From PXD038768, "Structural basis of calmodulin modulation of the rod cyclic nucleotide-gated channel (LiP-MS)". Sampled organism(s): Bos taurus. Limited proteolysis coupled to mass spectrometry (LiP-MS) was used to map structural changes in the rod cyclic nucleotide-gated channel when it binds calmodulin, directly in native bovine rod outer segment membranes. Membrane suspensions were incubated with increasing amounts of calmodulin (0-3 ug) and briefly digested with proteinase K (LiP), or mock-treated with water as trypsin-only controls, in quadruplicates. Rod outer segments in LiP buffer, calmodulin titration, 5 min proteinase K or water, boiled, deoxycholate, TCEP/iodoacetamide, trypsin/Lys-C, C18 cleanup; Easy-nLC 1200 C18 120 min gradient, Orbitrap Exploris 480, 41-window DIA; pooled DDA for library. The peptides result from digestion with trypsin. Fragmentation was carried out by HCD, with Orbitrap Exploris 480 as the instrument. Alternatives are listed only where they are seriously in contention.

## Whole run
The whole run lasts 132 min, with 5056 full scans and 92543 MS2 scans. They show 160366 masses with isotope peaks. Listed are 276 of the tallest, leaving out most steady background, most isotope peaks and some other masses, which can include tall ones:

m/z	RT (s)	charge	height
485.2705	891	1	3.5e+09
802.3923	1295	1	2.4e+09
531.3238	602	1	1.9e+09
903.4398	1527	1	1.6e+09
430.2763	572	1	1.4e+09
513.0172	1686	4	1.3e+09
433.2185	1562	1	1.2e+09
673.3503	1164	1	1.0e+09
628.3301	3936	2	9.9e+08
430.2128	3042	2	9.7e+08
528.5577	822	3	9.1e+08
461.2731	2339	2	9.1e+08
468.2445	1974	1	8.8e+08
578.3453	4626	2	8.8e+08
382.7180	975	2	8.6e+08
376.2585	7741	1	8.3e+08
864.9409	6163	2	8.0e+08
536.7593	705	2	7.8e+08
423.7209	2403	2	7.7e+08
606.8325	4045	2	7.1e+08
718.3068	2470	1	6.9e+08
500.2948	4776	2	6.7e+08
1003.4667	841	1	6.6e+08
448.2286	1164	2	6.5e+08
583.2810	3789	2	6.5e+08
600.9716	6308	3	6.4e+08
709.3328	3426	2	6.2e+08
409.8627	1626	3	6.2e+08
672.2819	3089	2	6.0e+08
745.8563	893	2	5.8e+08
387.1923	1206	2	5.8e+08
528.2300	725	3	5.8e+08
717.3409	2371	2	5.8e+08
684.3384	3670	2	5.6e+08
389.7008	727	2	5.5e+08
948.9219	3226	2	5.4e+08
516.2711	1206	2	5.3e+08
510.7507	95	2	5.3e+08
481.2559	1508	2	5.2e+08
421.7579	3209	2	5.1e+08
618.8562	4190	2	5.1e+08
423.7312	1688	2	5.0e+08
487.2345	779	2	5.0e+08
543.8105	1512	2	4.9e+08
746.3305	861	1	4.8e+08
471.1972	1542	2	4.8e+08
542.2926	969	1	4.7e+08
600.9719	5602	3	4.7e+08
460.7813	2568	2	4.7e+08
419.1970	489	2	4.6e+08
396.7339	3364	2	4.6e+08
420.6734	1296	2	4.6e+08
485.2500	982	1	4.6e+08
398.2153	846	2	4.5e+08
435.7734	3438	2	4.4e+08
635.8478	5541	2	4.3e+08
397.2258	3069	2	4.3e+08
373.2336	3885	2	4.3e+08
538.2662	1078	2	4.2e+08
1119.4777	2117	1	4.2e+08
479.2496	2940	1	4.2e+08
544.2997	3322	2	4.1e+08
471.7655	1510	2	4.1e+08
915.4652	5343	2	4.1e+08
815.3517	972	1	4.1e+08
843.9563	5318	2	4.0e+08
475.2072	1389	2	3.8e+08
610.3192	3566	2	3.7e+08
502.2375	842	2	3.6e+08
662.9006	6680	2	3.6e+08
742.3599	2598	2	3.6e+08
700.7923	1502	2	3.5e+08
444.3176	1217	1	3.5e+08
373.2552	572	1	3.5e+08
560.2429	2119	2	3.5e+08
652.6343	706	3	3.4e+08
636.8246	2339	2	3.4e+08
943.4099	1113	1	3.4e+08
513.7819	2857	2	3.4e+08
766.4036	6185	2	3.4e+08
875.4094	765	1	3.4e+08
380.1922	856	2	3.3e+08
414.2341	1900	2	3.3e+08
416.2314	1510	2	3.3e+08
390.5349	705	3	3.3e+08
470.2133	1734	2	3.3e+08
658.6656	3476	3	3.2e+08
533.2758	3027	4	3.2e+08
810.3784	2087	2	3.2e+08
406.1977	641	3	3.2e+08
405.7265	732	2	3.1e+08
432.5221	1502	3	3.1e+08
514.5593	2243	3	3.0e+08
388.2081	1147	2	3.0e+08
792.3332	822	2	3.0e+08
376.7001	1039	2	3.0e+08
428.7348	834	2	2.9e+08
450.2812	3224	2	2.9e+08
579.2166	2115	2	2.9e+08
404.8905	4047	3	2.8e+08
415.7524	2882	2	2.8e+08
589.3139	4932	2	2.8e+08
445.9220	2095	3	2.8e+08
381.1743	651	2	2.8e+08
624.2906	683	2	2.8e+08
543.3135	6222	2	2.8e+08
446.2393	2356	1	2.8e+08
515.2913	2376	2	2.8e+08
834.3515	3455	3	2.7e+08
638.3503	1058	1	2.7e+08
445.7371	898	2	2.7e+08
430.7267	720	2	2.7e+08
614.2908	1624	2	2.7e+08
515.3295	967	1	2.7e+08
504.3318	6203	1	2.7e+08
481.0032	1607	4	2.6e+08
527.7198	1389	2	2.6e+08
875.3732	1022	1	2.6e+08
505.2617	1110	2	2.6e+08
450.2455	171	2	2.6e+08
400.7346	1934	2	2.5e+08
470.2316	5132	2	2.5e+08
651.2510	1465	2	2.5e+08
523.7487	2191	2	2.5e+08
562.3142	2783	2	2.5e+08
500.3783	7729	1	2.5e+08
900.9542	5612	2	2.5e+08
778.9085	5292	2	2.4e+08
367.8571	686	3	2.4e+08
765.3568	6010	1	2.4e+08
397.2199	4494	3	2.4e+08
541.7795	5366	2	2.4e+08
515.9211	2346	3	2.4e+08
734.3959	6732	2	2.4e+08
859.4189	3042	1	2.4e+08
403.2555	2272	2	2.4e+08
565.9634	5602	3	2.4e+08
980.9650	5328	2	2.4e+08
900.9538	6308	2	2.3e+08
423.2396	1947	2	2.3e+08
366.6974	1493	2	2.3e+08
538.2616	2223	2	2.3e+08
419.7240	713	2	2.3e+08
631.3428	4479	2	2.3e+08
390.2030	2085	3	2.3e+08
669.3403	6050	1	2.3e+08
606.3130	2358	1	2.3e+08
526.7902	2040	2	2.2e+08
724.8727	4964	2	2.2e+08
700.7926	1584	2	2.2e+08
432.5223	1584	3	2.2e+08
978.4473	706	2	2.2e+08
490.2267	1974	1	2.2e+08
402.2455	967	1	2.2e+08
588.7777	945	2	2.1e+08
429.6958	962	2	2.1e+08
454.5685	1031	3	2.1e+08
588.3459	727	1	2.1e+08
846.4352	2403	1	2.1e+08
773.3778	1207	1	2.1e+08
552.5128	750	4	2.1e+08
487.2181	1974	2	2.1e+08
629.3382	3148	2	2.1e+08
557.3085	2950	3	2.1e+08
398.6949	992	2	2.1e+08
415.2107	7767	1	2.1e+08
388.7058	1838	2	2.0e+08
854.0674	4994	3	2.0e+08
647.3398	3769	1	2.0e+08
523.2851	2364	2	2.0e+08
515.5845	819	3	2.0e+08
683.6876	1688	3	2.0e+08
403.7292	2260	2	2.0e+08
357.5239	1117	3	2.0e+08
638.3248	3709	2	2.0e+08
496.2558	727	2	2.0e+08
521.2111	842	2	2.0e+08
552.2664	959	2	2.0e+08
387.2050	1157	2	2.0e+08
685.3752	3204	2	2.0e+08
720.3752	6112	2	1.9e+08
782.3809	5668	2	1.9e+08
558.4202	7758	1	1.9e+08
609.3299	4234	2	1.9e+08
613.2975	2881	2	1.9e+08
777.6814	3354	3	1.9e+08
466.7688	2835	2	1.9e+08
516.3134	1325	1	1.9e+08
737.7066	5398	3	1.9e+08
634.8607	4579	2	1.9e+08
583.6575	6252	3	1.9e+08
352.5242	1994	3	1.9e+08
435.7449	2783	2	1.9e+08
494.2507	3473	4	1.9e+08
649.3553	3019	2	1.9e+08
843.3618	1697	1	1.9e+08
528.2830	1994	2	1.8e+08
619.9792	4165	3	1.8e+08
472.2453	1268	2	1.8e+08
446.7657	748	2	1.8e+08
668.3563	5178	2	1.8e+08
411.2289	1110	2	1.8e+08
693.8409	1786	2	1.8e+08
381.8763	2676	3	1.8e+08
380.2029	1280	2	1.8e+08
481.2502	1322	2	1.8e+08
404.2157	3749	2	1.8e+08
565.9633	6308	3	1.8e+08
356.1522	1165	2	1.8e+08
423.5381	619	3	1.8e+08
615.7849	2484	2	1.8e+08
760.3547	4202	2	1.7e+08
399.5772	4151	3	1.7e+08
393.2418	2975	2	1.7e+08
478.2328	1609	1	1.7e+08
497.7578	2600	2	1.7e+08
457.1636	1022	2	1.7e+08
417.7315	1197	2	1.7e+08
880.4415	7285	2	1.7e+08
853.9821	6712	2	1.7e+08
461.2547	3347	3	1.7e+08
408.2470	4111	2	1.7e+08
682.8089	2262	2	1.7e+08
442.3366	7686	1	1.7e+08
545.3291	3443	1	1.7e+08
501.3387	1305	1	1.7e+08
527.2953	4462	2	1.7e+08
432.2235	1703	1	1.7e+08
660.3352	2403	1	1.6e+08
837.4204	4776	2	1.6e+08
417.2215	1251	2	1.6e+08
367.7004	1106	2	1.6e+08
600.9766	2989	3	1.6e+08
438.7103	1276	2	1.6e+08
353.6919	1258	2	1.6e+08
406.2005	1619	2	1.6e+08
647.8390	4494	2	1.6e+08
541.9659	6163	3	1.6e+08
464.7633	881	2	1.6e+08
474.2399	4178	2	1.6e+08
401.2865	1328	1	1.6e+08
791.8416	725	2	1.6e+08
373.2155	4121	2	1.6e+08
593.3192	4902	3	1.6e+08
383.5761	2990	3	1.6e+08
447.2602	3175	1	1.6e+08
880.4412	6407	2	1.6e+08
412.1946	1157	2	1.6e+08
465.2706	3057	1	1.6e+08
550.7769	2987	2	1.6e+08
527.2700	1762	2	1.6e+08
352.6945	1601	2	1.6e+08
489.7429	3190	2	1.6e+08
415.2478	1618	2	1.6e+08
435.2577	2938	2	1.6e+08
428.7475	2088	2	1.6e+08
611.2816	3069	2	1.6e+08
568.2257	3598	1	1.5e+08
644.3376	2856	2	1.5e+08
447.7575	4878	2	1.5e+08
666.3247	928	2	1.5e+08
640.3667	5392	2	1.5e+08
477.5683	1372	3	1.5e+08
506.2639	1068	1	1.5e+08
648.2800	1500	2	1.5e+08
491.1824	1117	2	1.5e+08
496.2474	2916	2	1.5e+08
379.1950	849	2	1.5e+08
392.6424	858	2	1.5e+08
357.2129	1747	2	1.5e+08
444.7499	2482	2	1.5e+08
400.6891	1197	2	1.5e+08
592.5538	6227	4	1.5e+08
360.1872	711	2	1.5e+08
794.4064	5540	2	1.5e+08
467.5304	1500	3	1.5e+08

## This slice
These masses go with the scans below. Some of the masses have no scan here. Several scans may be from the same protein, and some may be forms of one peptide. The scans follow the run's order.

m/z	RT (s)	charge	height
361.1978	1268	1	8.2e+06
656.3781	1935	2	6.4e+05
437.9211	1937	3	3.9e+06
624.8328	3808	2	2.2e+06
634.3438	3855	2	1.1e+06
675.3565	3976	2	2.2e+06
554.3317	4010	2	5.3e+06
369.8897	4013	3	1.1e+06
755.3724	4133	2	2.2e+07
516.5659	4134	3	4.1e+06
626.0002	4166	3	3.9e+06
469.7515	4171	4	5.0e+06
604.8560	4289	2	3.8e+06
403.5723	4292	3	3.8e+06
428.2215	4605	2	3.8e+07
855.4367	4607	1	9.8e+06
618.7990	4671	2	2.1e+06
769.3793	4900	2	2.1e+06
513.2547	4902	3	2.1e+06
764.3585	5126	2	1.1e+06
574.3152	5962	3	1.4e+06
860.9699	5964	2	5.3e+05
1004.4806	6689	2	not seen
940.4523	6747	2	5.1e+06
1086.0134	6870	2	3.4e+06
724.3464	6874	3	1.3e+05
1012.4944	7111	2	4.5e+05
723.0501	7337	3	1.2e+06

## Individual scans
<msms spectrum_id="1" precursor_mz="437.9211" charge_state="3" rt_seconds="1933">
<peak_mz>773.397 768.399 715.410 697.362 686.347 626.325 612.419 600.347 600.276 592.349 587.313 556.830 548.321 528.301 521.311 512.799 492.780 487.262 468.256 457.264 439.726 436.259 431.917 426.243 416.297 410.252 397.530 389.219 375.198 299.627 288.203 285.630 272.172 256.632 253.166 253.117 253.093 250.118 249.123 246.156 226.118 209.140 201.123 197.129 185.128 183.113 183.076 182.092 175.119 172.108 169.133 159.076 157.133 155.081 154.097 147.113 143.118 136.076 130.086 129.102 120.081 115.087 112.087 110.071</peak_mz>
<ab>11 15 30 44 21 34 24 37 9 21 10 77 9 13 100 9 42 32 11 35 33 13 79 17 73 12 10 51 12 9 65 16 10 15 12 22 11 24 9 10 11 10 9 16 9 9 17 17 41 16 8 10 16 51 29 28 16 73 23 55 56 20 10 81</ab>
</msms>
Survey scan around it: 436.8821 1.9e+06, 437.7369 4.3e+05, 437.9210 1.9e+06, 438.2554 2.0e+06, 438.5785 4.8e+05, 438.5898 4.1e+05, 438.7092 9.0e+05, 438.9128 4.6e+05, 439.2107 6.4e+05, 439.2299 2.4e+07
Best hit: QAAGLRPSDLRK
How sure: high, 99%
Alternative assignments: none in contention
Interpreted peaks: {"112.087": "Imm-R-NH3", "129.102": "y1-H2O", "130.086": "y1-NH3", "147.113": "y1", "172.108": "a2", "182.092": "b2-H2O", "183.076": "b2-NH3", "416.297": "y3", "431.917": "parent-H2O+++", "436.259": "y7++", "439.726": "b9-H2O++", "512.799": "y9-NH3++", "521.311": "y9++", "548.321": "y10-NH3++", "556.830": "y10++", "592.349": "y11++", "600.347": "y5-H2O", "715.410": "y6"}

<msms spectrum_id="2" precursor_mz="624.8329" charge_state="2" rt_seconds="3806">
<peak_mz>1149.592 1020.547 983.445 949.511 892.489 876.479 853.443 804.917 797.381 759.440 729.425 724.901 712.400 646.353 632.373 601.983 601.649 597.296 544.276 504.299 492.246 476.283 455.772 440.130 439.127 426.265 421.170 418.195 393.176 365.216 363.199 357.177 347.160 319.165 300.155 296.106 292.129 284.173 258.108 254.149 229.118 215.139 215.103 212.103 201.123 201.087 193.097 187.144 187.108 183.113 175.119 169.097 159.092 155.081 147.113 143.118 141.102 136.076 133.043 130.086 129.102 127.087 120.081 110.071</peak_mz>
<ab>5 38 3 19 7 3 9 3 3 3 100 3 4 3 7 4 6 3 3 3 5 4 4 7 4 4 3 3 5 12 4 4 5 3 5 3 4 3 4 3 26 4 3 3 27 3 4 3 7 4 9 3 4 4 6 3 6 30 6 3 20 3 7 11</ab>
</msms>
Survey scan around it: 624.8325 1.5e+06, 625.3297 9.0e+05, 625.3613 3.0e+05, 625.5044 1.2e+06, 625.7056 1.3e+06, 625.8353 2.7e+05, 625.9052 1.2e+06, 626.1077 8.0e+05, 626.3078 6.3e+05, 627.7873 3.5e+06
Best hit: VEAGYPGVLSTR
How sure: high, 99%
Alternative assignments: none in contention
Interpreted peaks: {"127.087": "internal-PG-CO", "136.076": "Imm-Y", "155.081": "internal-PG", "175.119": "y1", "201.087": "internal-EA", "201.123": "a2", "229.118": "b2", "254.149": "internal-PGV", "258.108": "internal-EAG", "292.129": "internal-AGY", "300.155": "b3", "357.177": "b4", "363.199": "y3", "365.216": "y7++", "421.170": "internal-EAGY", "476.283": "y4", "632.373": "y6", "712.400": "y7-NH3", "729.425": "y7", "892.489": "y8", "949.511": "y9", "1020.547": "y10", "1149.592": "y11"}

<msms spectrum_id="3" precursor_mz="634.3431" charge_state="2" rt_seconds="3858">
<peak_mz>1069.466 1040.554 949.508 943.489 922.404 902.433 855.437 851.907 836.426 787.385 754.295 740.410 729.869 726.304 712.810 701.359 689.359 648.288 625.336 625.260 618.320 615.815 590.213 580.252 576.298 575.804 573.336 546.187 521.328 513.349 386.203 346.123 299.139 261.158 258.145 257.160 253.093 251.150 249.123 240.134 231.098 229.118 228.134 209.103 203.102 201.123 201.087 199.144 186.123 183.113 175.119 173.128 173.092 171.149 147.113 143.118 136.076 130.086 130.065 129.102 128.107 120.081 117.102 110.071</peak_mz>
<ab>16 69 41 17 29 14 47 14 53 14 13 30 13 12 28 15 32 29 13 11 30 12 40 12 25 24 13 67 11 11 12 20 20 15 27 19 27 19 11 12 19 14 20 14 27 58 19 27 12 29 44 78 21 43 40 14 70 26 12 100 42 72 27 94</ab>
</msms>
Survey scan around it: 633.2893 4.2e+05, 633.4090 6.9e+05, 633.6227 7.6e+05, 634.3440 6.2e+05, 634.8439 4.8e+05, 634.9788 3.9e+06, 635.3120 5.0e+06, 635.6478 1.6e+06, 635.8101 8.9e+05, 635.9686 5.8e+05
Best hit: VQGKDSAFFLR
How sure: medium, 70%
Alternative assignments: none in contention
Interpreted peaks: {"120.081": "Imm-F", "175.119": "y1", "228.134": "b2", "257.160": "a3", "575.804": "y10-H2O++", "576.298": "y10-NH3++", "625.336": "parent-H2O++", "740.410": "y6", "855.437": "y7", "1040.554": "y9"}
Probably mixed in: VTEDLDSGHLFAGGTQQK, charge 3, m/z 634.98; its peaks: y1 147.113, b2 201.123, y6 618.320, y7 689.359, y8 836.426, y9 949.508

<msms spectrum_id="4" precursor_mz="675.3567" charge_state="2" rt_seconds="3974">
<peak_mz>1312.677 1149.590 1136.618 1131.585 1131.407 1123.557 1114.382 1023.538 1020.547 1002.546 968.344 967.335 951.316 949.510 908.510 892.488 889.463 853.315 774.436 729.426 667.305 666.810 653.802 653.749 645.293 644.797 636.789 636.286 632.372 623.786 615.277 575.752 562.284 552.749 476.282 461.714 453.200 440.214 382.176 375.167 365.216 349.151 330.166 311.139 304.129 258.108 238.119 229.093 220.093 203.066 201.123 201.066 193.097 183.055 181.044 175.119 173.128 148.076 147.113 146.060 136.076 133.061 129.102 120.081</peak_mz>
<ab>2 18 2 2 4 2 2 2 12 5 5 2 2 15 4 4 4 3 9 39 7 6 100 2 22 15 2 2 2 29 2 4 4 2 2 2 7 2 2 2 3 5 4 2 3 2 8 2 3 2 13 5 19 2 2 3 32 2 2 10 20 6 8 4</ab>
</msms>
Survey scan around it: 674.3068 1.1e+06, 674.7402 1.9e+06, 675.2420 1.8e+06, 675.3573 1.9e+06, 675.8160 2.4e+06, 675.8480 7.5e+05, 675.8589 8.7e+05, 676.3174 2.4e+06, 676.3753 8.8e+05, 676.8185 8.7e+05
Compared with scan 2, the neutral mass is about 101.05 Da heavier. The peaks in common include that scan's y4, y6, y7, y7++, y8, y9, y10 and y11. Moved by the same mass: that scan's b2 to 330.166 (b3 here).
Best hit: TVEAGYPGVLSTR
How sure: high, 99%
Alternative assignments: none in contention
Interpreted peaks: {"136.076": "Imm-Y", "173.128": "a2", "175.119": "y1", "201.123": "b2", "258.108": "internal-EAG", "330.166": "b3", "365.216": "y7++", "375.167": "internal-GYPG", "440.214": "b5-H2O", "476.282": "y4", "632.372": "y6", "729.426": "y7", "892.488": "y8", "949.510": "y9", "1002.546": "y10-H2O", "1020.547": "y10", "1131.585": "y11-H2O", "1149.590": "y11"}

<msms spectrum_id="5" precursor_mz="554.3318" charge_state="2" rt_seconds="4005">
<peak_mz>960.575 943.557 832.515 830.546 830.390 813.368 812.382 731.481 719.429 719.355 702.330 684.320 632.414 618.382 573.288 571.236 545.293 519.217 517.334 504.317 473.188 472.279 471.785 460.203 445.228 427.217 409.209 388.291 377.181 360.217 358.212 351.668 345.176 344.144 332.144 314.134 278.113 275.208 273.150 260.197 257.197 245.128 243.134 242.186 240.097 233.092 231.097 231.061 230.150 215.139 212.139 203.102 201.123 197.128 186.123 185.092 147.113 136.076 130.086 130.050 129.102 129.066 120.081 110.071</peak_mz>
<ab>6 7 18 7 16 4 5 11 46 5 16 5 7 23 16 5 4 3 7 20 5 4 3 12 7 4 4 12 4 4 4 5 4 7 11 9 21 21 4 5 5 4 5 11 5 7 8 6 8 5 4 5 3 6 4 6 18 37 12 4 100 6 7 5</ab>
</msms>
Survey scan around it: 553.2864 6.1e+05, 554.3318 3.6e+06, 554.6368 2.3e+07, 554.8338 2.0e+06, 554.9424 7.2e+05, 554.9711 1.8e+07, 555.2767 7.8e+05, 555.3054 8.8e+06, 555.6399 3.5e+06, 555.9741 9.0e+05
Best hit: YNVVKPFLK
How sure: high, 99%
Alternative assignments: none in contention
Interpreted peaks: {"120.081": "Imm-F", "129.102": "y1-H2O", "130.086": "y1-NH3", "136.076": "Imm-Y", "147.113": "y1", "242.186": "y2-H2O", "260.197": "y2", "278.113": "b2", "358.212": "internal-PFL", "377.181": "b3", "504.317": "y4", "632.414": "y5", "731.481": "y6", "830.546": "y7"}

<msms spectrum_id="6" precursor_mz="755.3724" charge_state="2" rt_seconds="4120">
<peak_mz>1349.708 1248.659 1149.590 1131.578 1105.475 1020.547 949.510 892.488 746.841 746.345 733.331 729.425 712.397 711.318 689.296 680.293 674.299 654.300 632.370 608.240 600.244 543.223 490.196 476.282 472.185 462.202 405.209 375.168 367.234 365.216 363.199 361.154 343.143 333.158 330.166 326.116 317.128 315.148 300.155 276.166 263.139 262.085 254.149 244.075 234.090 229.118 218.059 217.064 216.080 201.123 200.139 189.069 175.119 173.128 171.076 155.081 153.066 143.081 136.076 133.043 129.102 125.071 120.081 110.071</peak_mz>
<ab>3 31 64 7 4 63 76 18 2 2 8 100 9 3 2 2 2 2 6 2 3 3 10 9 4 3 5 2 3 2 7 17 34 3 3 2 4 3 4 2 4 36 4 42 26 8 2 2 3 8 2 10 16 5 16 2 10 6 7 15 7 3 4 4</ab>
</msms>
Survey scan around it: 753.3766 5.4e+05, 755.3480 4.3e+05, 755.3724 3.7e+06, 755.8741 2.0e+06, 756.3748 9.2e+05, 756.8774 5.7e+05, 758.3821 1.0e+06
Compared with scan 4, the neutral mass is about 160.03 Da heavier. Shared peaks include that scan's y4, y6, y7, y7++, y8, y9, y10 and y11. Moved by the same mass: that scan's b2 to 361.154 (b3 here), b3 to 490.196 (b4 here).
Best hit: C(cam)TVEAGYPGVLSTR
How sure: high, 99%
Alternative assignments: none in contention
Interpreted peaks: {"133.043": "a1", "136.076": "Imm-Y", "155.081": "internal-PG", "173.128": "internal-TV-CO", "175.119": "y1", "201.123": "internal-TV", "229.118": "internal-VE", "234.090": "a2", "244.075": "b2-H2O", "254.149": "internal-PGV", "262.085": "b2", "276.166": "y2", "300.155": "internal-VEA", "330.166": "internal-TVE", "333.158": "a3", "343.143": "b3-H2O", "361.154": "b3", "363.199": "y3", "365.216": "y7++", "367.234": "internal-PGVL", "375.168": "internal-GYPG", "462.202": "a4", "472.185": "b4-H2O", "476.282": "y4", "490.196": "b4", "543.223": "b5-H2O", "600.244": "b6-H2O", "632.370": "y6", "712.397": "y7-NH3", "729.425": "y7", "892.488": "y8", "949.510": "y9", "1020.547": "y10", "1131.578": "y11-H2O", "1149.590": "y11", "1248.659": "y12", "1349.708": "y13"}

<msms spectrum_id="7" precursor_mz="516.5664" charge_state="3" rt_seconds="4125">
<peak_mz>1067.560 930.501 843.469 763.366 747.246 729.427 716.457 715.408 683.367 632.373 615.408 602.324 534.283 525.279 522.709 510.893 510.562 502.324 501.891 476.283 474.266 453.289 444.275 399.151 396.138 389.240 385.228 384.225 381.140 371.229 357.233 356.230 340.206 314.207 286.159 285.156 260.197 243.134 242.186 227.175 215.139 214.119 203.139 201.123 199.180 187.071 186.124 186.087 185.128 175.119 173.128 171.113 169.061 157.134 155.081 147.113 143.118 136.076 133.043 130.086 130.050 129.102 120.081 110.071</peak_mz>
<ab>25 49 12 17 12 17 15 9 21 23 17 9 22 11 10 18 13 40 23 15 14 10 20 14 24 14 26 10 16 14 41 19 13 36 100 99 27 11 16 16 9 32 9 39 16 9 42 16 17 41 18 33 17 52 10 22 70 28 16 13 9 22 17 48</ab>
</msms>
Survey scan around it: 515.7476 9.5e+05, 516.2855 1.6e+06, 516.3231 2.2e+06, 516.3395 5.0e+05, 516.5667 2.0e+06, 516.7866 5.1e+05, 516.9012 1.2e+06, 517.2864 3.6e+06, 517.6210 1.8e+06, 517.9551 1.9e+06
Best hit: C(cam)TVEAGYPGVLSTR plus a calcium ion in place of two protons (+37.947 Da), site not determined
How sure: low, 40%
Alternative assignments: none in contention
Interpreted peaks: {"133.043": "a1", "136.076": "Imm-Y", "175.119": "y1", "476.283": "y4", "510.562": "parent-H2O+++", "510.893": "parent-NH3+++", "632.373": "y6", "729.427": "y7"}

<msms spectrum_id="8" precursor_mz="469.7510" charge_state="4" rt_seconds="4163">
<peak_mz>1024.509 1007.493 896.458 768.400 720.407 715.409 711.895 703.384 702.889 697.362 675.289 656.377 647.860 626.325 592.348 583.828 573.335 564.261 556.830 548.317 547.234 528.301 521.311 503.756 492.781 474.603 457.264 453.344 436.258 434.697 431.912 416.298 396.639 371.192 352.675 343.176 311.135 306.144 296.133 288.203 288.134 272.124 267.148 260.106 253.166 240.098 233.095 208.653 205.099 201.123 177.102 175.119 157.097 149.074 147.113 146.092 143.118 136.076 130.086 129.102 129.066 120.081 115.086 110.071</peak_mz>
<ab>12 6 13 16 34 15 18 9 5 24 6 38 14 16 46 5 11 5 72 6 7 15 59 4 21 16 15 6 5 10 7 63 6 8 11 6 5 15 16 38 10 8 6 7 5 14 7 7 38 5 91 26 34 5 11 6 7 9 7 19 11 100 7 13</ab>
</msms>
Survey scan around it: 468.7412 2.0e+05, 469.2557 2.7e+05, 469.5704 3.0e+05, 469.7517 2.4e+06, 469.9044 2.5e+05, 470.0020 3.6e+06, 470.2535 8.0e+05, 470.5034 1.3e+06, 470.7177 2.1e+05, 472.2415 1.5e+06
Against scan 1, this peptide measures about 564.23 Da heavier. Recurring here: that scan's y1, y3, y6, y7++, y9++, y10++ and y11++.
Best hit: GFTMQQAAGLRPSDLRK
How sure: high, 99%
Alternative assignments: none in contention
Interpreted peaks: {"120.081": "Imm-F", "129.066": "internal-AG", "129.102": "y1-H2O", "130.086": "y1-NH3", "147.113": "y1", "177.102": "a2", "205.099": "b2", "208.653": "y3++", "233.095": "internal-TM", "260.106": "internal-MQ", "288.134": "b3-H2O", "306.144": "b3", "416.298": "y3", "436.258": "y7++", "521.311": "y9++", "547.234": "b5-H2O", "548.317": "y10-NH3++", "556.830": "y10++", "592.348": "y11++", "647.860": "y12-NH3++", "656.377": "y12++", "675.289": "b6-H2O", "711.895": "y13-NH3++", "715.409": "y6", "720.407": "y13++"}

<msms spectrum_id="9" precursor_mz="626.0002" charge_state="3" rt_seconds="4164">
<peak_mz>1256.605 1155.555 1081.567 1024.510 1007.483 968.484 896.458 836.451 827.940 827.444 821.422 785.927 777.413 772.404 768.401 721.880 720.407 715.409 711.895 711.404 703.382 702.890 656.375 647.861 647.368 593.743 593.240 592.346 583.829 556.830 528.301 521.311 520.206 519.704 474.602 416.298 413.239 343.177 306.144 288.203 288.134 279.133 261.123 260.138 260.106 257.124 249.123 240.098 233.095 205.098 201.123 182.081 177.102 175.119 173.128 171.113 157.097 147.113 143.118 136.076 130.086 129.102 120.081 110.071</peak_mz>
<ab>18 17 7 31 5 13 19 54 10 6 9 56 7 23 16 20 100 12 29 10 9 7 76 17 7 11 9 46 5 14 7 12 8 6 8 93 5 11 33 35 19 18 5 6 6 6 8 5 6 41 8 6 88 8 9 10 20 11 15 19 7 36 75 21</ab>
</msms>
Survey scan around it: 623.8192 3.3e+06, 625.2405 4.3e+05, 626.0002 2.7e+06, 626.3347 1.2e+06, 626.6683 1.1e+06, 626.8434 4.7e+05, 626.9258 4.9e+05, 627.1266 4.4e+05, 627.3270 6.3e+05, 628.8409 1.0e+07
Same neutral mass as scan 8, in a different charge state and at about the same time. Recurring here: scan 8's y1, y3, y6, y9++, y10++, y11++, y12++ and y13++.
Best hit: GFTMQQAAGLRPSDLRK
How sure: high, 99%
Alternative assignments: none in contention
Interpreted peaks: {"120.081": "Imm-F", "129.102": "y1-H2O", "130.086": "y1-NH3", "143.118": "internal-GL-CO", "147.113": "y1", "171.113": "internal-GL", "177.102": "a2", "205.098": "b2", "233.095": "internal-TM", "249.123": "internal-FT", "257.124": "internal-QQ", "260.106": "internal-MQ", "288.134": "b3-H2O", "306.144": "b3", "416.298": "y3", "521.311": "y9++", "556.830": "y10++", "592.346": "y11++", "647.368": "y12-H2O++", "647.861": "y12-NH3++", "656.375": "y12++", "711.404": "y13-H2O++", "711.895": "y13-NH3++", "715.409": "y6", "720.407": "y13++", "777.413": "y14-NH3++", "785.927": "y14++", "827.444": "y15-H2O++", "827.940": "y15-NH3++", "836.451": "y15++"}

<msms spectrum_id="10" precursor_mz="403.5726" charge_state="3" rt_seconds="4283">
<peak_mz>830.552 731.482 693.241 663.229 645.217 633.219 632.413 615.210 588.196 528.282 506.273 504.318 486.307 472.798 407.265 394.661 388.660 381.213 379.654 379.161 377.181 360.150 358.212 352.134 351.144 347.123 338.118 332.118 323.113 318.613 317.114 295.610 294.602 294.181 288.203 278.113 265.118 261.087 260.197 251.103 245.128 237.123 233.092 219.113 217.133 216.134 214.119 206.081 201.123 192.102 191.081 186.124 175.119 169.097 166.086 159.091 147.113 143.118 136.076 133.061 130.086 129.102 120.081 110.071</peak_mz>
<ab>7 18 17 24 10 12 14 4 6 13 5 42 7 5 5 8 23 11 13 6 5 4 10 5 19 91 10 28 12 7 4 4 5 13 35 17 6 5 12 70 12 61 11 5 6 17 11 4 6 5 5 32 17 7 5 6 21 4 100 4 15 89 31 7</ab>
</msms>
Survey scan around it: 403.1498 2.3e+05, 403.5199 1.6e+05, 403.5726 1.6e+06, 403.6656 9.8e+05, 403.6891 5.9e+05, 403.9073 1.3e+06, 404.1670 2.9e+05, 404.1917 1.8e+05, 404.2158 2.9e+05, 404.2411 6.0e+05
Relative to scan 5, the neutral mass is about 101.05 Da heavier. The peaks in common include that scan's y1, y2, y4, y5, y6 and y7. Moved by the same mass: that scan's b2 to 379.161 (b3 here).
Best hit: TYNVVKPFLK
How sure: high, 99%
Alternative assignments: none in contention
Interpreted peaks: {"120.081": "Imm-F", "129.102": "y1-H2O", "130.086": "y1-NH3", "136.076": "Imm-Y", "147.113": "y1", "237.123": "a2", "260.197": "y2", "265.118": "b2", "358.212": "internal-PFL", "377.181": "internal-YNV", "379.161": "b3", "407.265": "y3", "472.798": "y8++", "486.307": "y4-H2O", "504.318": "y4", "632.413": "y5", "731.482": "y6", "830.552": "y7"}

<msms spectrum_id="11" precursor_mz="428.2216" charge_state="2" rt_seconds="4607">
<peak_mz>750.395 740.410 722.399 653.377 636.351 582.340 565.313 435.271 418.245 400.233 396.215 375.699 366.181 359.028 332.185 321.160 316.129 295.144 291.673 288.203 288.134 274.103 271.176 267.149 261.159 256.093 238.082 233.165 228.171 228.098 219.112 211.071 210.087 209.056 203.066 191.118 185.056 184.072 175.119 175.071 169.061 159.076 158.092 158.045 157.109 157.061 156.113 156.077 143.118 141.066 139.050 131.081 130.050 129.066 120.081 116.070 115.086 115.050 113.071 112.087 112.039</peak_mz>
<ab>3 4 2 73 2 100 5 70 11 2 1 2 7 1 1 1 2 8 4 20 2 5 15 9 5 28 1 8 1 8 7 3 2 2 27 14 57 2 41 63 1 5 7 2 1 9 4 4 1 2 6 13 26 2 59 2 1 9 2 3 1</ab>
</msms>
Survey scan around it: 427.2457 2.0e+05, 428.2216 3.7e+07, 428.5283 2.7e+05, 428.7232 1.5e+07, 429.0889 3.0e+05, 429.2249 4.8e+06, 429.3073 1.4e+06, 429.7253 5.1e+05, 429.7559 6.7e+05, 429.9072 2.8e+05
Best hit: DSAFFLR
How sure: high, 99%
Alternative assignments: none in contention
Interpreted peaks: {"112.087": "Imm-R-NH3", "120.081": "Imm-F", "131.081": "internal-SA-CO", "141.066": "internal-SA-H2O", "157.109": "y1-H2O", "158.092": "y1-NH3", "159.076": "internal-SA", "175.071": "a2", "175.119": "y1", "185.056": "b2-H2O", "191.118": "internal-AF-CO", "203.066": "b2", "219.112": "internal-AF", "233.165": "internal-FL-CO", "256.093": "b3-H2O", "261.159": "internal-FL", "267.149": "internal-FF-CO", "271.176": "y2-NH3", "274.103": "b3", "288.203": "y2", "291.673": "y4++", "295.144": "internal-FF", "366.181": "internal-AFF", "418.245": "y3-NH3", "435.271": "y3", "565.313": "y4-NH3", "582.340": "y4", "636.351": "y5-NH3", "653.377": "y5", "722.399": "y6-H2O", "740.410": "y6"}

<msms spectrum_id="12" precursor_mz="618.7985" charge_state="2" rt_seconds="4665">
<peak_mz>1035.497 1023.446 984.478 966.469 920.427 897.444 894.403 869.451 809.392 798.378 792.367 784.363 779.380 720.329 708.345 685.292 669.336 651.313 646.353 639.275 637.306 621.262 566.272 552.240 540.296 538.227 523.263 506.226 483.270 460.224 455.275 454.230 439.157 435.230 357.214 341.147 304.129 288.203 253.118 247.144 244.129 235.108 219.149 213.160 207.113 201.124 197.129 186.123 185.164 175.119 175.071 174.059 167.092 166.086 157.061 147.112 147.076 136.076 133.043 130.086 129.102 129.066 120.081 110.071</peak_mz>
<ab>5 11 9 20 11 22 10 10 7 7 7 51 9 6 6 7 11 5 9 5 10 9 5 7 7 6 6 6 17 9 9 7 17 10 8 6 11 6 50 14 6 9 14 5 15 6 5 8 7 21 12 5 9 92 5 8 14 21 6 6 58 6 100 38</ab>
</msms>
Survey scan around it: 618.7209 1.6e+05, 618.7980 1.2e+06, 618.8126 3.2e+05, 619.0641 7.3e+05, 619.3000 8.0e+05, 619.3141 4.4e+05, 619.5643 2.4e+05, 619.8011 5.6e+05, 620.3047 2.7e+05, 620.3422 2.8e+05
Best hit: VFVHGEDLSSF
How sure: high, 99%
Alternative assignments: none in contention
Interpreted peaks: {"110.071": "Imm-H", "120.081": "Imm-F", "147.076": "internal-SS-CO", "157.061": "internal-SS-H2O", "166.086": "y1", "167.092": "y1 13C", "175.071": "internal-SS", "201.124": "internal-LS", "219.149": "a2", "235.108": "y2-H2O", "247.144": "b2", "253.118": "y2", "439.157": "internal-HGED", "455.275": "a4", "483.270": "b4", "540.296": "b5", "669.336": "b6", "784.363": "b7", "869.451": "a8", "897.444": "b8", "966.469": "b9-H2O", "984.478": "b9"}

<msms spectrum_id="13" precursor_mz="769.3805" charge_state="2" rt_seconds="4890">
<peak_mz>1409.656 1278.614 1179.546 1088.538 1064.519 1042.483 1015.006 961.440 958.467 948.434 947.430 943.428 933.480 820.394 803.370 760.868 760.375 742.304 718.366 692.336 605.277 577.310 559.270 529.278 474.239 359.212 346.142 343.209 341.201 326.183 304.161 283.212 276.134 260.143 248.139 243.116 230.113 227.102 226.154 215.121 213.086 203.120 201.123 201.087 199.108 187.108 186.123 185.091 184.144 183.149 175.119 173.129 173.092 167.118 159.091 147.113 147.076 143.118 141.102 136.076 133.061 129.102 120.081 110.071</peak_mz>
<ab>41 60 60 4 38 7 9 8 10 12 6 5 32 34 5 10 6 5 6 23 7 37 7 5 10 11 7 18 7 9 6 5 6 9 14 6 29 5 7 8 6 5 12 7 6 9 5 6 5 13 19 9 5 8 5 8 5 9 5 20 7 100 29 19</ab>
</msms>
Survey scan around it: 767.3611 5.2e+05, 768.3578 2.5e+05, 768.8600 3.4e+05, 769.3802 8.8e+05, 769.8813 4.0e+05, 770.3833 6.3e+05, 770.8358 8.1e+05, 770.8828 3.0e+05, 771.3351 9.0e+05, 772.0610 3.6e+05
Best hit: KMVDMLQDSFPAR
How sure: high, 99%
Alternative assignments: none in contention
Interpreted peaks: {"120.081": "Imm-F", "175.119": "y1", "243.116": "b2-NH3", "260.143": "b2", "326.183": "y3-NH3", "341.201": "b3-H2O", "343.209": "y3", "346.142": "internal-MVD", "359.212": "b3", "474.239": "b4", "577.310": "y5", "605.277": "b5", "692.336": "y6", "718.366": "b6", "760.375": "parent-H2O++", "760.868": "parent-NH3++", "803.370": "y7-NH3", "820.394": "y7", "933.480": "y8", "961.440": "b8", "1064.519": "y9", "1179.546": "y10", "1278.614": "y11", "1409.656": "y12"}

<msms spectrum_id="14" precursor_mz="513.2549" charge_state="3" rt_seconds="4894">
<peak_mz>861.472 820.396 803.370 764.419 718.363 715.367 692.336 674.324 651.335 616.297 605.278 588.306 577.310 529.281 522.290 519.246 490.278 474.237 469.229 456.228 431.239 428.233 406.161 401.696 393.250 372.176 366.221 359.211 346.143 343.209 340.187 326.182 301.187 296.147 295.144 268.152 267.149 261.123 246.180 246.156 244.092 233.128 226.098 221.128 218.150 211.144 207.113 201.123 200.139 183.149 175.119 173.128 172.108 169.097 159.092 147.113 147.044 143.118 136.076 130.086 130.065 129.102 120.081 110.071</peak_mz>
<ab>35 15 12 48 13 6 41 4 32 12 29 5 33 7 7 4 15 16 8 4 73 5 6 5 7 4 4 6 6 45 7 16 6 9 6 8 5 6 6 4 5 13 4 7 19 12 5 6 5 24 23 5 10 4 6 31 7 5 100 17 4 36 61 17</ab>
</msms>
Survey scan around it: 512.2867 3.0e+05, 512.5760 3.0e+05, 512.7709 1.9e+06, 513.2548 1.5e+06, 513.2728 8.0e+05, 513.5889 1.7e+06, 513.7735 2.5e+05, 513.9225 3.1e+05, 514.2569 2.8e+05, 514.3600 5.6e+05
Same neutral mass as scan 13, at another charge and at about the same time. Shared peaks include scan 13's b4, b5, b6, y1, y3, y5, y6 and y7.
Best hit: KMVDMLQDSFPAR
How sure: high, 99%
Alternative assignments: none in contention
Interpreted peaks: {"120.081": "Imm-F", "172.108": "y3++", "175.119": "y1", "246.156": "y2", "326.182": "y3-NH3", "343.209": "y3", "346.143": "internal-MVD", "359.211": "b3", "401.696": "y7-H2O++", "456.228": "b4-H2O", "474.237": "b4", "490.278": "y4", "577.310": "y5", "605.278": "b5", "674.324": "y6-H2O", "692.336": "y6", "718.363": "b6", "803.370": "y7-NH3", "820.396": "y7"}
Probably mixed in: YPLEEFVK, charge 2, m/z 512.77; its peaks: y1 147.113, y2 246.180, b2 261.123, y3 393.250, y4 522.290, y5 651.335, y6 764.419, y7 861.472

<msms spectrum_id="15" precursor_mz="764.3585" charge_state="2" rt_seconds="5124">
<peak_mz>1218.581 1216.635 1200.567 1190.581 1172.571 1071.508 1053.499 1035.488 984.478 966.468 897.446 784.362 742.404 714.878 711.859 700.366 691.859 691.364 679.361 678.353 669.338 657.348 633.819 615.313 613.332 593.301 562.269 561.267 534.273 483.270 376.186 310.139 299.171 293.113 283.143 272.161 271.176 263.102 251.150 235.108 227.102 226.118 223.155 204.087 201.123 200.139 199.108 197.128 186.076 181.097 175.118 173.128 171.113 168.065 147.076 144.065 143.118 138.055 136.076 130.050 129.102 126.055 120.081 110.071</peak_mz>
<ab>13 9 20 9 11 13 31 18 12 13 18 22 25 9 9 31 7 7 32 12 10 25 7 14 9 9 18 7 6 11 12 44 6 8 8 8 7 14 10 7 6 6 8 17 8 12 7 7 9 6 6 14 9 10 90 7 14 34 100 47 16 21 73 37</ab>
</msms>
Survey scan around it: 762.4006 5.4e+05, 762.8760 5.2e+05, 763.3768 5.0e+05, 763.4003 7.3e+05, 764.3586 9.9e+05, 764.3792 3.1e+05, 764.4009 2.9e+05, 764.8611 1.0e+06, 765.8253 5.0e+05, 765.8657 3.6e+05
Against scan 12, the neutral mass is about 291.12 Da heavier. The peaks in common include that scan's b4, b6, b7, b8 and b9.
Best hit: VFVHGEDLSSFYQ
How sure: high, 99%
Alternative assignments: none in contention
Interpreted peaks: {"110.071": "Imm-H", "120.081": "Imm-F", "130.050": "y1-NH3", "136.076": "Imm-Y", "147.076": "y1", "173.128": "internal-LS-CO", "201.123": "internal-LS", "235.108": "internal-SF", "293.113": "y2-NH3", "310.139": "y2", "483.270": "b4", "669.338": "b6", "784.362": "b7", "897.446": "b8", "966.468": "b9-H2O", "984.478": "b9", "1053.499": "b10-H2O", "1071.508": "b10", "1190.581": "a11", "1200.567": "b11-H2O", "1218.581": "b11"}

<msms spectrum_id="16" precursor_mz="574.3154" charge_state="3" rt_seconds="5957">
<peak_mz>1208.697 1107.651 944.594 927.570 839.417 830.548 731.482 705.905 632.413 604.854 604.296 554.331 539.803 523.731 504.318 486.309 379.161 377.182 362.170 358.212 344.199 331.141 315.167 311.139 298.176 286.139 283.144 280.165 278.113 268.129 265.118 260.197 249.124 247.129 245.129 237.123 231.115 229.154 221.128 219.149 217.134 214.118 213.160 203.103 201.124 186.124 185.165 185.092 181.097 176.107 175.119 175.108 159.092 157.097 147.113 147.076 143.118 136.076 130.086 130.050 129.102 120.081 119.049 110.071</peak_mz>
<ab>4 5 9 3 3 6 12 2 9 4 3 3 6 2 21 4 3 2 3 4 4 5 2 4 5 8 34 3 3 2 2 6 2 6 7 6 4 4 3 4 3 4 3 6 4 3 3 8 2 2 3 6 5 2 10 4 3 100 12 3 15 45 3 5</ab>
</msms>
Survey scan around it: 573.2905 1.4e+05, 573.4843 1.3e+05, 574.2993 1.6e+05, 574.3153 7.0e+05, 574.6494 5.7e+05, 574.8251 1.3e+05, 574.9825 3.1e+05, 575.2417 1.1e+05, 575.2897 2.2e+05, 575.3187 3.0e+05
Compared with scan 10, the neutral mass is about 512.23 Da heavier. The peaks in common include scan 10's y1, y2, y4, y5, y6 and y7.
Best hit: YFTTTYNVVKPFLK
How sure: high, 99%
Alternative assignments: none in contention
Interpreted peaks: {"120.081": "Imm-F", "129.102": "y1-H2O", "130.086": "y1-NH3", "136.076": "Imm-Y", "147.113": "y1", "175.108": "internal-TT-CO", "185.092": "internal-TT-H2O", "186.124": "internal-NV-CO", "203.103": "internal-TT", "214.118": "internal-NV", "217.134": "internal-PF-CO", "221.128": "internal-FT-CO", "237.123": "internal-TY-CO", "245.129": "internal-PF", "249.124": "internal-FT", "260.197": "y2", "265.118": "internal-TY", "278.113": "internal-YN", "283.144": "a2", "311.139": "b2", "358.212": "internal-PFL", "377.182": "internal-YNV", "379.161": "internal-TYN", "486.309": "y4-H2O", "504.318": "y4", "554.331": "y9++", "604.854": "y10++", "632.413": "y5", "705.905": "y12++", "731.482": "y6", "830.548": "y7", "927.570": "y8-NH3", "944.594": "y8", "1107.651": "y9", "1208.697": "y10"}

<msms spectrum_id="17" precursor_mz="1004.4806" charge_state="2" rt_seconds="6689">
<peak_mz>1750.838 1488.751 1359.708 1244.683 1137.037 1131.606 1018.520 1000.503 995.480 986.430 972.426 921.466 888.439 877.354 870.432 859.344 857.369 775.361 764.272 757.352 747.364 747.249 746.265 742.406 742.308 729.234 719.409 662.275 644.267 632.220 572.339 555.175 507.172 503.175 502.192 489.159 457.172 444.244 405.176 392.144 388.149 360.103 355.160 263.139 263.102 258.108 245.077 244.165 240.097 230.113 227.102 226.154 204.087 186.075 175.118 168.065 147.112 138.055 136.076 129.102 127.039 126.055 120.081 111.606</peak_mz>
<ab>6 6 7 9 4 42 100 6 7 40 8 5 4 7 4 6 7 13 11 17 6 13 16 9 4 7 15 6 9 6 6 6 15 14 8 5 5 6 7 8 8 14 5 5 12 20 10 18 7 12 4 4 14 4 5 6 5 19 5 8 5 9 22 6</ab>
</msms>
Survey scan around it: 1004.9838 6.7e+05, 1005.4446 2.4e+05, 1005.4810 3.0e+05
Best hit: QEFDEDILPSDFGGTLPK
How sure: high, 99%
Alternative assignments: none in contention
Interpreted peaks: {"120.081": "Imm-F", "129.102": "y1-H2O", "147.112": "y1", "226.154": "y2-H2O", "230.113": "a2", "240.097": "b2-H2O", "244.165": "y2", "245.077": "internal-DE", "258.108": "b2", "263.102": "internal-FD", "360.103": "internal-DED", "388.149": "b3-NH3", "392.144": "internal-EFD", "405.176": "b3", "502.192": "b4-H2O", "503.175": "b4-NH3", "507.172": "internal-FDED", "572.339": "y6", "632.220": "b5-NH3", "719.409": "y7", "746.265": "b6-H2O", "747.249": "b6-NH3", "764.272": "b6", "859.344": "b7-H2O", "877.354": "b7", "921.466": "y9", "972.426": "b8-H2O", "995.480": "parent-H2O++", "1000.503": "y10-H2O", "1018.520": "y10", "1131.606": "y11", "1244.683": "y12", "1359.708": "y13", "1488.751": "y14", "1750.838": "y16"}

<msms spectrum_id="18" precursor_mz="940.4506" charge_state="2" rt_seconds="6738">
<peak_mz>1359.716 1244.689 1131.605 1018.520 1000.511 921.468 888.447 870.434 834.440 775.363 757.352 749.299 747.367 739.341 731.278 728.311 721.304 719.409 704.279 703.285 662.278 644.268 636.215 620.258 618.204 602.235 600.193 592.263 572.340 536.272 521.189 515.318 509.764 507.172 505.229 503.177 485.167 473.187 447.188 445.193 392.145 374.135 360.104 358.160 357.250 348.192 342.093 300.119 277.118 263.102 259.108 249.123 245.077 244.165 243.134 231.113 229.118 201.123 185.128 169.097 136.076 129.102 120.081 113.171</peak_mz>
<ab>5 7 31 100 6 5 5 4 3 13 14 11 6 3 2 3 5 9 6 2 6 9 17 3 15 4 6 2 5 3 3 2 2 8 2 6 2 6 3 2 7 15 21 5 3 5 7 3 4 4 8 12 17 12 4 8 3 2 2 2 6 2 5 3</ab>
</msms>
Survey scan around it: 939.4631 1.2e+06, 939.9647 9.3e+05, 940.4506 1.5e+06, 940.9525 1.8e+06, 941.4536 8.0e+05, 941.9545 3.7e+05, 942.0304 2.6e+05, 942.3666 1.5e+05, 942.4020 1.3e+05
Against scan 17, the neutral mass is about 128.06 Da lighter. Shared peaks include scan 17's y2, y6, y7, y9, y10, y11, y12 and y13. Moved by the same mass: that scan's b3 to 277.118 (b2 here), b6 to 636.215 (b5 here), b7 to 749.299 (b6 here).
Best hit: EFDEDILPSDFGGTLPK
How sure: high, 99%
Alternative assignments: none in contention
Interpreted peaks: {"120.081": "Imm-F", "129.102": "y1-H2O", "201.123": "internal-DI-CO", "229.118": "internal-DI", "244.165": "y2", "245.077": "internal-DE", "249.123": "a2", "259.108": "b2-H2O", "263.102": "internal-FD", "277.118": "b2", "300.119": "internal-PSD", "342.093": "internal-DED-H2O", "357.250": "y3", "358.160": "internal-EDI", "360.104": "internal-DED", "374.135": "b3-H2O", "392.145": "b3", "447.188": "internal-PSDF", "473.187": "internal-DEDI", "503.177": "b4-H2O", "507.172": "internal-FDED", "509.764": "y10++", "515.318": "y5", "521.189": "b4", "572.340": "y6", "618.204": "b5-H2O", "636.215": "b5", "719.409": "y7", "721.304": "a6", "749.299": "b6", "834.440": "y8", "921.468": "y9", "1000.511": "y10-H2O", "1018.520": "y10", "1131.605": "y11", "1244.689": "y12", "1359.716": "y13"}

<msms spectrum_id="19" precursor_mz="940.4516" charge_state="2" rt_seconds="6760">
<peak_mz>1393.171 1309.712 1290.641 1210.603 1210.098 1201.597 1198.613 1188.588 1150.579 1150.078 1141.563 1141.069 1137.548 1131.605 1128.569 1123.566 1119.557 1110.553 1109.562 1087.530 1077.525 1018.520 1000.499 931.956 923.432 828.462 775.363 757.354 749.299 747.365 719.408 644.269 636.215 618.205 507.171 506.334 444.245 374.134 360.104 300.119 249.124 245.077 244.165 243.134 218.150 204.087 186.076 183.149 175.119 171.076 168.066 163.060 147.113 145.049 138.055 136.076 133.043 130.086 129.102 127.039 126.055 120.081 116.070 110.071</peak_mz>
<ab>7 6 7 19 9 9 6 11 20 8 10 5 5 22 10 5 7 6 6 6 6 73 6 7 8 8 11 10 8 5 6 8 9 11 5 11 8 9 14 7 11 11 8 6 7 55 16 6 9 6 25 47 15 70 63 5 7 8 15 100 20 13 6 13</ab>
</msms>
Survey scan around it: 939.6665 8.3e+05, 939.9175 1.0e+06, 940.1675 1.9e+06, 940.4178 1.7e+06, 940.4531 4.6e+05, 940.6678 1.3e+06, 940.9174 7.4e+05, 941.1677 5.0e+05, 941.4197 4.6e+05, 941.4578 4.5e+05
The same precursor as scan 18 and at about the same time. Shared peaks include that scan's b5, b6, y2, y7, y10 and y11.
Best hit: EFDEDILPSDFGGTLPK
How sure: fairly high, 90%
Alternative assignments: none in contention
Interpreted peaks: {"120.081": "Imm-F", "129.102": "y1-H2O", "130.086": "y1-NH3", "147.113": "y1", "244.165": "y2", "249.124": "a2", "300.119": "internal-PSD", "360.104": "internal-DED", "374.134": "b3-H2O", "507.171": "internal-FDED", "618.205": "b5-H2O", "636.215": "b5", "719.408": "y7", "749.299": "b6", "1018.520": "y10", "1131.605": "y11"}

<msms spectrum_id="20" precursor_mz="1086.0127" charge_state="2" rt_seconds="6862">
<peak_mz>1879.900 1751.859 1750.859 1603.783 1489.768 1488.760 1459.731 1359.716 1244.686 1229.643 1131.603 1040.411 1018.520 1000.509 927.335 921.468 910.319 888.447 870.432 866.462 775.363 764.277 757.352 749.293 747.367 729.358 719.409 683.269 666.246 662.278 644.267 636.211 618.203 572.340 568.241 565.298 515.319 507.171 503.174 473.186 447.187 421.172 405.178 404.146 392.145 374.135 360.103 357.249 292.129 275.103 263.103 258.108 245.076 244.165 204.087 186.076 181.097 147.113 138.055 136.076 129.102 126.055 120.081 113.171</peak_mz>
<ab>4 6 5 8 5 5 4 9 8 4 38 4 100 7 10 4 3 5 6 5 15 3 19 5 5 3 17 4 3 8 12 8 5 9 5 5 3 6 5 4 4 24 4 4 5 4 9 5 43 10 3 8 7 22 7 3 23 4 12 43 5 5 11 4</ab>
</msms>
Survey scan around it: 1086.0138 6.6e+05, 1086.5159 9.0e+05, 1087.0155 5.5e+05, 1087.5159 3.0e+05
Compared with scan 17, this peptide measures about 163.06 Da heavier. Shared peaks include that scan's y7, y9, y10, y11, y12, y13, y14 and y16. Moved by the same mass: scan 17's b2 to 421.172 (b3 here), b3 to 568.241 (b4 here), b6 to 927.335 (b7 here), b7 to 1040.411 (b8 here).
Best hit: YQEFDEDILPSDFGGTLPK
How sure: high, 99%
Alternative assignments: none in contention
Interpreted peaks: {"120.081": "Imm-F", "129.102": "y1-H2O", "136.076": "Imm-Y", "147.113": "y1", "244.165": "y2", "245.076": "internal-DE", "258.108": "internal-QE", "263.103": "internal-FD", "275.103": "b2-NH3", "292.129": "b2", "357.249": "y3", "360.103": "internal-DED", "374.135": "internal-EFD-H2O", "392.145": "internal-EFD", "404.146": "b3-NH3", "405.178": "internal-QEF", "421.172": "b3", "447.187": "internal-PSDF", "473.186": "internal-DEDI", "507.171": "internal-FDED", "515.319": "y5", "568.241": "b4", "572.340": "y6", "666.246": "b5-NH3", "683.269": "b5", "719.409": "y7", "921.468": "y9", "927.335": "b7", "1000.509": "y10-H2O", "1018.520": "y10", "1040.411": "b8", "1131.603": "y11", "1244.686": "y12", "1359.716": "y13", "1488.760": "y14", "1489.768": "y14 13C", "1603.783": "y15", "1750.859": "y16", "1751.859": "y16 13C", "1879.900": "y17"}

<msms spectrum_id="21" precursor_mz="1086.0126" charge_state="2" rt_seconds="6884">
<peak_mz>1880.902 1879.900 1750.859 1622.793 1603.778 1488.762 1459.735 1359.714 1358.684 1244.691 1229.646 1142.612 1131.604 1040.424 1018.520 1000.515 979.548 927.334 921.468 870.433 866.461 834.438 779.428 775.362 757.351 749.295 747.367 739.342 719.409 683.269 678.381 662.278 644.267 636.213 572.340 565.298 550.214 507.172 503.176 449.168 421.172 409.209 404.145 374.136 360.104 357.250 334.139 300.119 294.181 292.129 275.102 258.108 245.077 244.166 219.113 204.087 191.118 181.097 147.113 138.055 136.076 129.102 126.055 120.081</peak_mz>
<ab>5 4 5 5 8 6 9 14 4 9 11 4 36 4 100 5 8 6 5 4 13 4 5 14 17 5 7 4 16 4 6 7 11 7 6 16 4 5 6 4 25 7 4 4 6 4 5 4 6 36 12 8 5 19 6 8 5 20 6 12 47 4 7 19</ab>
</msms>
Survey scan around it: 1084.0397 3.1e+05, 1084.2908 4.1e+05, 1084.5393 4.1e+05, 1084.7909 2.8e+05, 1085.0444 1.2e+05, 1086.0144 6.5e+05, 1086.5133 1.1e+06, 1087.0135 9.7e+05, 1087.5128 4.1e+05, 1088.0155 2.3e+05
Same precursor as scan 20 and at about the same time. Shared peaks include that scan's y10, y11, y12, y13, y14, y15, y16 and y17.
Best hit: YQEFDEDILPSDFGGTLPK
How sure: high, 99%
Alternative assignments: none in contention
Interpreted peaks: {"120.081": "Imm-F", "129.102": "y1-H2O", "136.076": "Imm-Y", "147.113": "y1", "244.166": "y2", "245.077": "internal-DE", "258.108": "internal-QE", "275.102": "b2-NH3", "292.129": "b2", "300.119": "internal-PSD", "357.250": "y3", "360.104": "internal-DED", "404.145": "b3-NH3", "421.172": "b3", "507.172": "internal-FDED", "572.340": "y6", "683.269": "b5", "719.409": "y7", "834.438": "y8", "921.468": "y9", "927.334": "b7", "1000.515": "y10-H2O", "1018.520": "y10", "1040.424": "b8", "1131.604": "y11", "1244.691": "y12", "1359.714": "y13", "1488.762": "y14", "1603.778": "y15", "1750.859": "y16", "1879.900": "y17", "1880.902": "y17 13C"}

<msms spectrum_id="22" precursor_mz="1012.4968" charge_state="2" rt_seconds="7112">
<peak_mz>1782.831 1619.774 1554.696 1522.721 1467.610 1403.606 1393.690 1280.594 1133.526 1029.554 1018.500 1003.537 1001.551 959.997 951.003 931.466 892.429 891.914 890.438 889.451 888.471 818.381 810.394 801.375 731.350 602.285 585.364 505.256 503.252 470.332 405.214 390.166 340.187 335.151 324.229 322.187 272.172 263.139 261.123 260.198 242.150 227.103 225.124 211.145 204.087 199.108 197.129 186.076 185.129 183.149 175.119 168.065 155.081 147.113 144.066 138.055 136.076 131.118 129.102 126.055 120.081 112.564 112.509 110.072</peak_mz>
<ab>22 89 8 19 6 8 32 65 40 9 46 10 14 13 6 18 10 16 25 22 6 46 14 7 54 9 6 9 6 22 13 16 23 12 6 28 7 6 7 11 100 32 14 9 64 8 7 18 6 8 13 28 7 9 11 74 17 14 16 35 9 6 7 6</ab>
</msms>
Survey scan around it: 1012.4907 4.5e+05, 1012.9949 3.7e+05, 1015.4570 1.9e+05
Best hit: LQYPELFDSLSPEAVRC(cam)
How sure: high, 99%
Alternative assignments: none in contention
Interpreted peaks: {"120.081": "Imm-F", "136.076": "Imm-Y", "199.108": "internal-PE-CO", "225.124": "b2-NH3", "227.103": "internal-PE", "242.150": "b2", "261.123": "internal-YP", "335.151": "y2", "340.187": "internal-PEL", "390.166": "internal-YPE", "405.214": "b3", "503.252": "internal-YPEL", "505.256": "y4", "602.285": "internal-PELFD", "731.350": "y6", "810.394": "y14++", "818.381": "y7", "891.914": "y15++", "931.466": "y8", "1018.500": "y9", "1133.526": "y10", "1280.594": "y11", "1393.690": "y12", "1522.721": "y13", "1619.774": "y14", "1782.831": "y15"}

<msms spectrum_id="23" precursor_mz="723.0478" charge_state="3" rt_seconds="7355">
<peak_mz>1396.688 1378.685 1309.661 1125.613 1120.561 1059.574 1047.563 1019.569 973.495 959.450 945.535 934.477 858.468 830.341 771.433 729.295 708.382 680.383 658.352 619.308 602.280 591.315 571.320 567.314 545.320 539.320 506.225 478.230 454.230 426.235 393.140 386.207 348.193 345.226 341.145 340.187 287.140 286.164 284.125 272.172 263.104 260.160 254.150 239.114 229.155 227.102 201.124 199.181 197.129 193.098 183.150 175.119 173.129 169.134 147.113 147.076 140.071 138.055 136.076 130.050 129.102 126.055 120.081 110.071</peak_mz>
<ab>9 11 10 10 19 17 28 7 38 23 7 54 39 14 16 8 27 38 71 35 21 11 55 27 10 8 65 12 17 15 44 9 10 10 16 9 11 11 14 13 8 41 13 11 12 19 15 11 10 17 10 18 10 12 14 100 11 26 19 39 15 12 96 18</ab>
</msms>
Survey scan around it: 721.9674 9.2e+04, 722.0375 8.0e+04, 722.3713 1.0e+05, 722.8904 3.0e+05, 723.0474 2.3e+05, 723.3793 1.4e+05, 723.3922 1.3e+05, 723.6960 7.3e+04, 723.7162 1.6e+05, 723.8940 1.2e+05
Best hit: FRLQYPELFDSLSPEAVR
How sure: high, 99%
Alternative assignments: none in contention
Interpreted peaks: {"120.081": "Imm-F", "136.076": "Imm-Y", "175.119": "y1", "286.164": "y5++", "340.187": "internal-PEL", "345.226": "y3", "545.320": "b4", "571.320": "y5", "602.280": "internal-PELFD", "658.352": "y6", "680.383": "a5", "708.382": "b5", "771.433": "y7", "858.468": "y8", "934.477": "b7", "973.495": "y9", "1019.569": "a8", "1047.563": "b8", "1120.561": "y10", "1309.661": "b10", "1378.685": "b11-H2O", "1396.688": "b11"}

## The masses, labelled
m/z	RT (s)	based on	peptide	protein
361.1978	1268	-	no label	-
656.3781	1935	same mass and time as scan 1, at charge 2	QAAGLRPSDLRK	RLBP1
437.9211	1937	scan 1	QAAGLRPSDLRK	RLBP1
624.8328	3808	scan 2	VEAGYPGVLSTR	RLBP1
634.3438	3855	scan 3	VQGKDSAFFLR (uncertain)	RLBP1, if the peptide is right
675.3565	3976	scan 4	TVEAGYPGVLSTR	RLBP1
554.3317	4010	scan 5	YNVVKPFLK	RLBP1
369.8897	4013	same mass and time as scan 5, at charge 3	YNVVKPFLK	RLBP1
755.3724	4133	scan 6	C(cam)TVEAGYPGVLSTR	RLBP1
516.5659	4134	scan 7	C(cam)TVEAGYPGVLSTR + a calcium ion in place of two protons (+37.947 Da) (site open) (only a guess)	RLBP1, if the peptide is right
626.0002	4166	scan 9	GFTMQQAAGLRPSDLRK	RLBP1
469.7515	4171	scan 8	GFTMQQAAGLRPSDLRK	RLBP1
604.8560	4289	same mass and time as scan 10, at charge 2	TYNVVKPFLK	RLBP1
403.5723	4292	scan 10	TYNVVKPFLK	RLBP1
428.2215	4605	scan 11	DSAFFLR	RLBP1
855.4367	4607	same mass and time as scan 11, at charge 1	DSAFFLR	RLBP1
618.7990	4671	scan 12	VFVHGEDLSSF	RLBP1
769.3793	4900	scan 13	KMVDMLQDSFPAR	RLBP1
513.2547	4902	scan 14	KMVDMLQDSFPAR	RLBP1
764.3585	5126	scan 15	VFVHGEDLSSFYQ	RLBP1
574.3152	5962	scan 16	YFTTTYNVVKPFLK	RLBP1
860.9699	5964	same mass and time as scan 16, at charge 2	YFTTTYNVVKPFLK	RLBP1
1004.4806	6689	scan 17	QEFDEDILPSDFGGTLPK	RLBP1
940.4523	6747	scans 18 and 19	EFDEDILPSDFGGTLPK	RLBP1
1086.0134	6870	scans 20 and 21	YQEFDEDILPSDFGGTLPK	RLBP1
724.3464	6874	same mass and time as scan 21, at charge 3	YQEFDEDILPSDFGGTLPK	RLBP1
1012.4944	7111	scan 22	LQYPELFDSLSPEAVRC(cam)	RLBP1
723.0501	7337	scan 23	FRLQYPELFDSLSPEAVR	RLBP1

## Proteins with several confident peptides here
- Scans 1, 2, 4, 5, 6, 8, 9, 10, 11, 12, 13, 14, 15, 16, 17, 18, 19, 20, 21, 22 and 23: 17 peptides of Retinaldehyde-binding protein 1 (RLBP1, P10123). These scans cover residues 92-98, 120-151, 206-234, 246-259 and 266-295 of its 317 residues. Scans 3 and 7 may belong here too.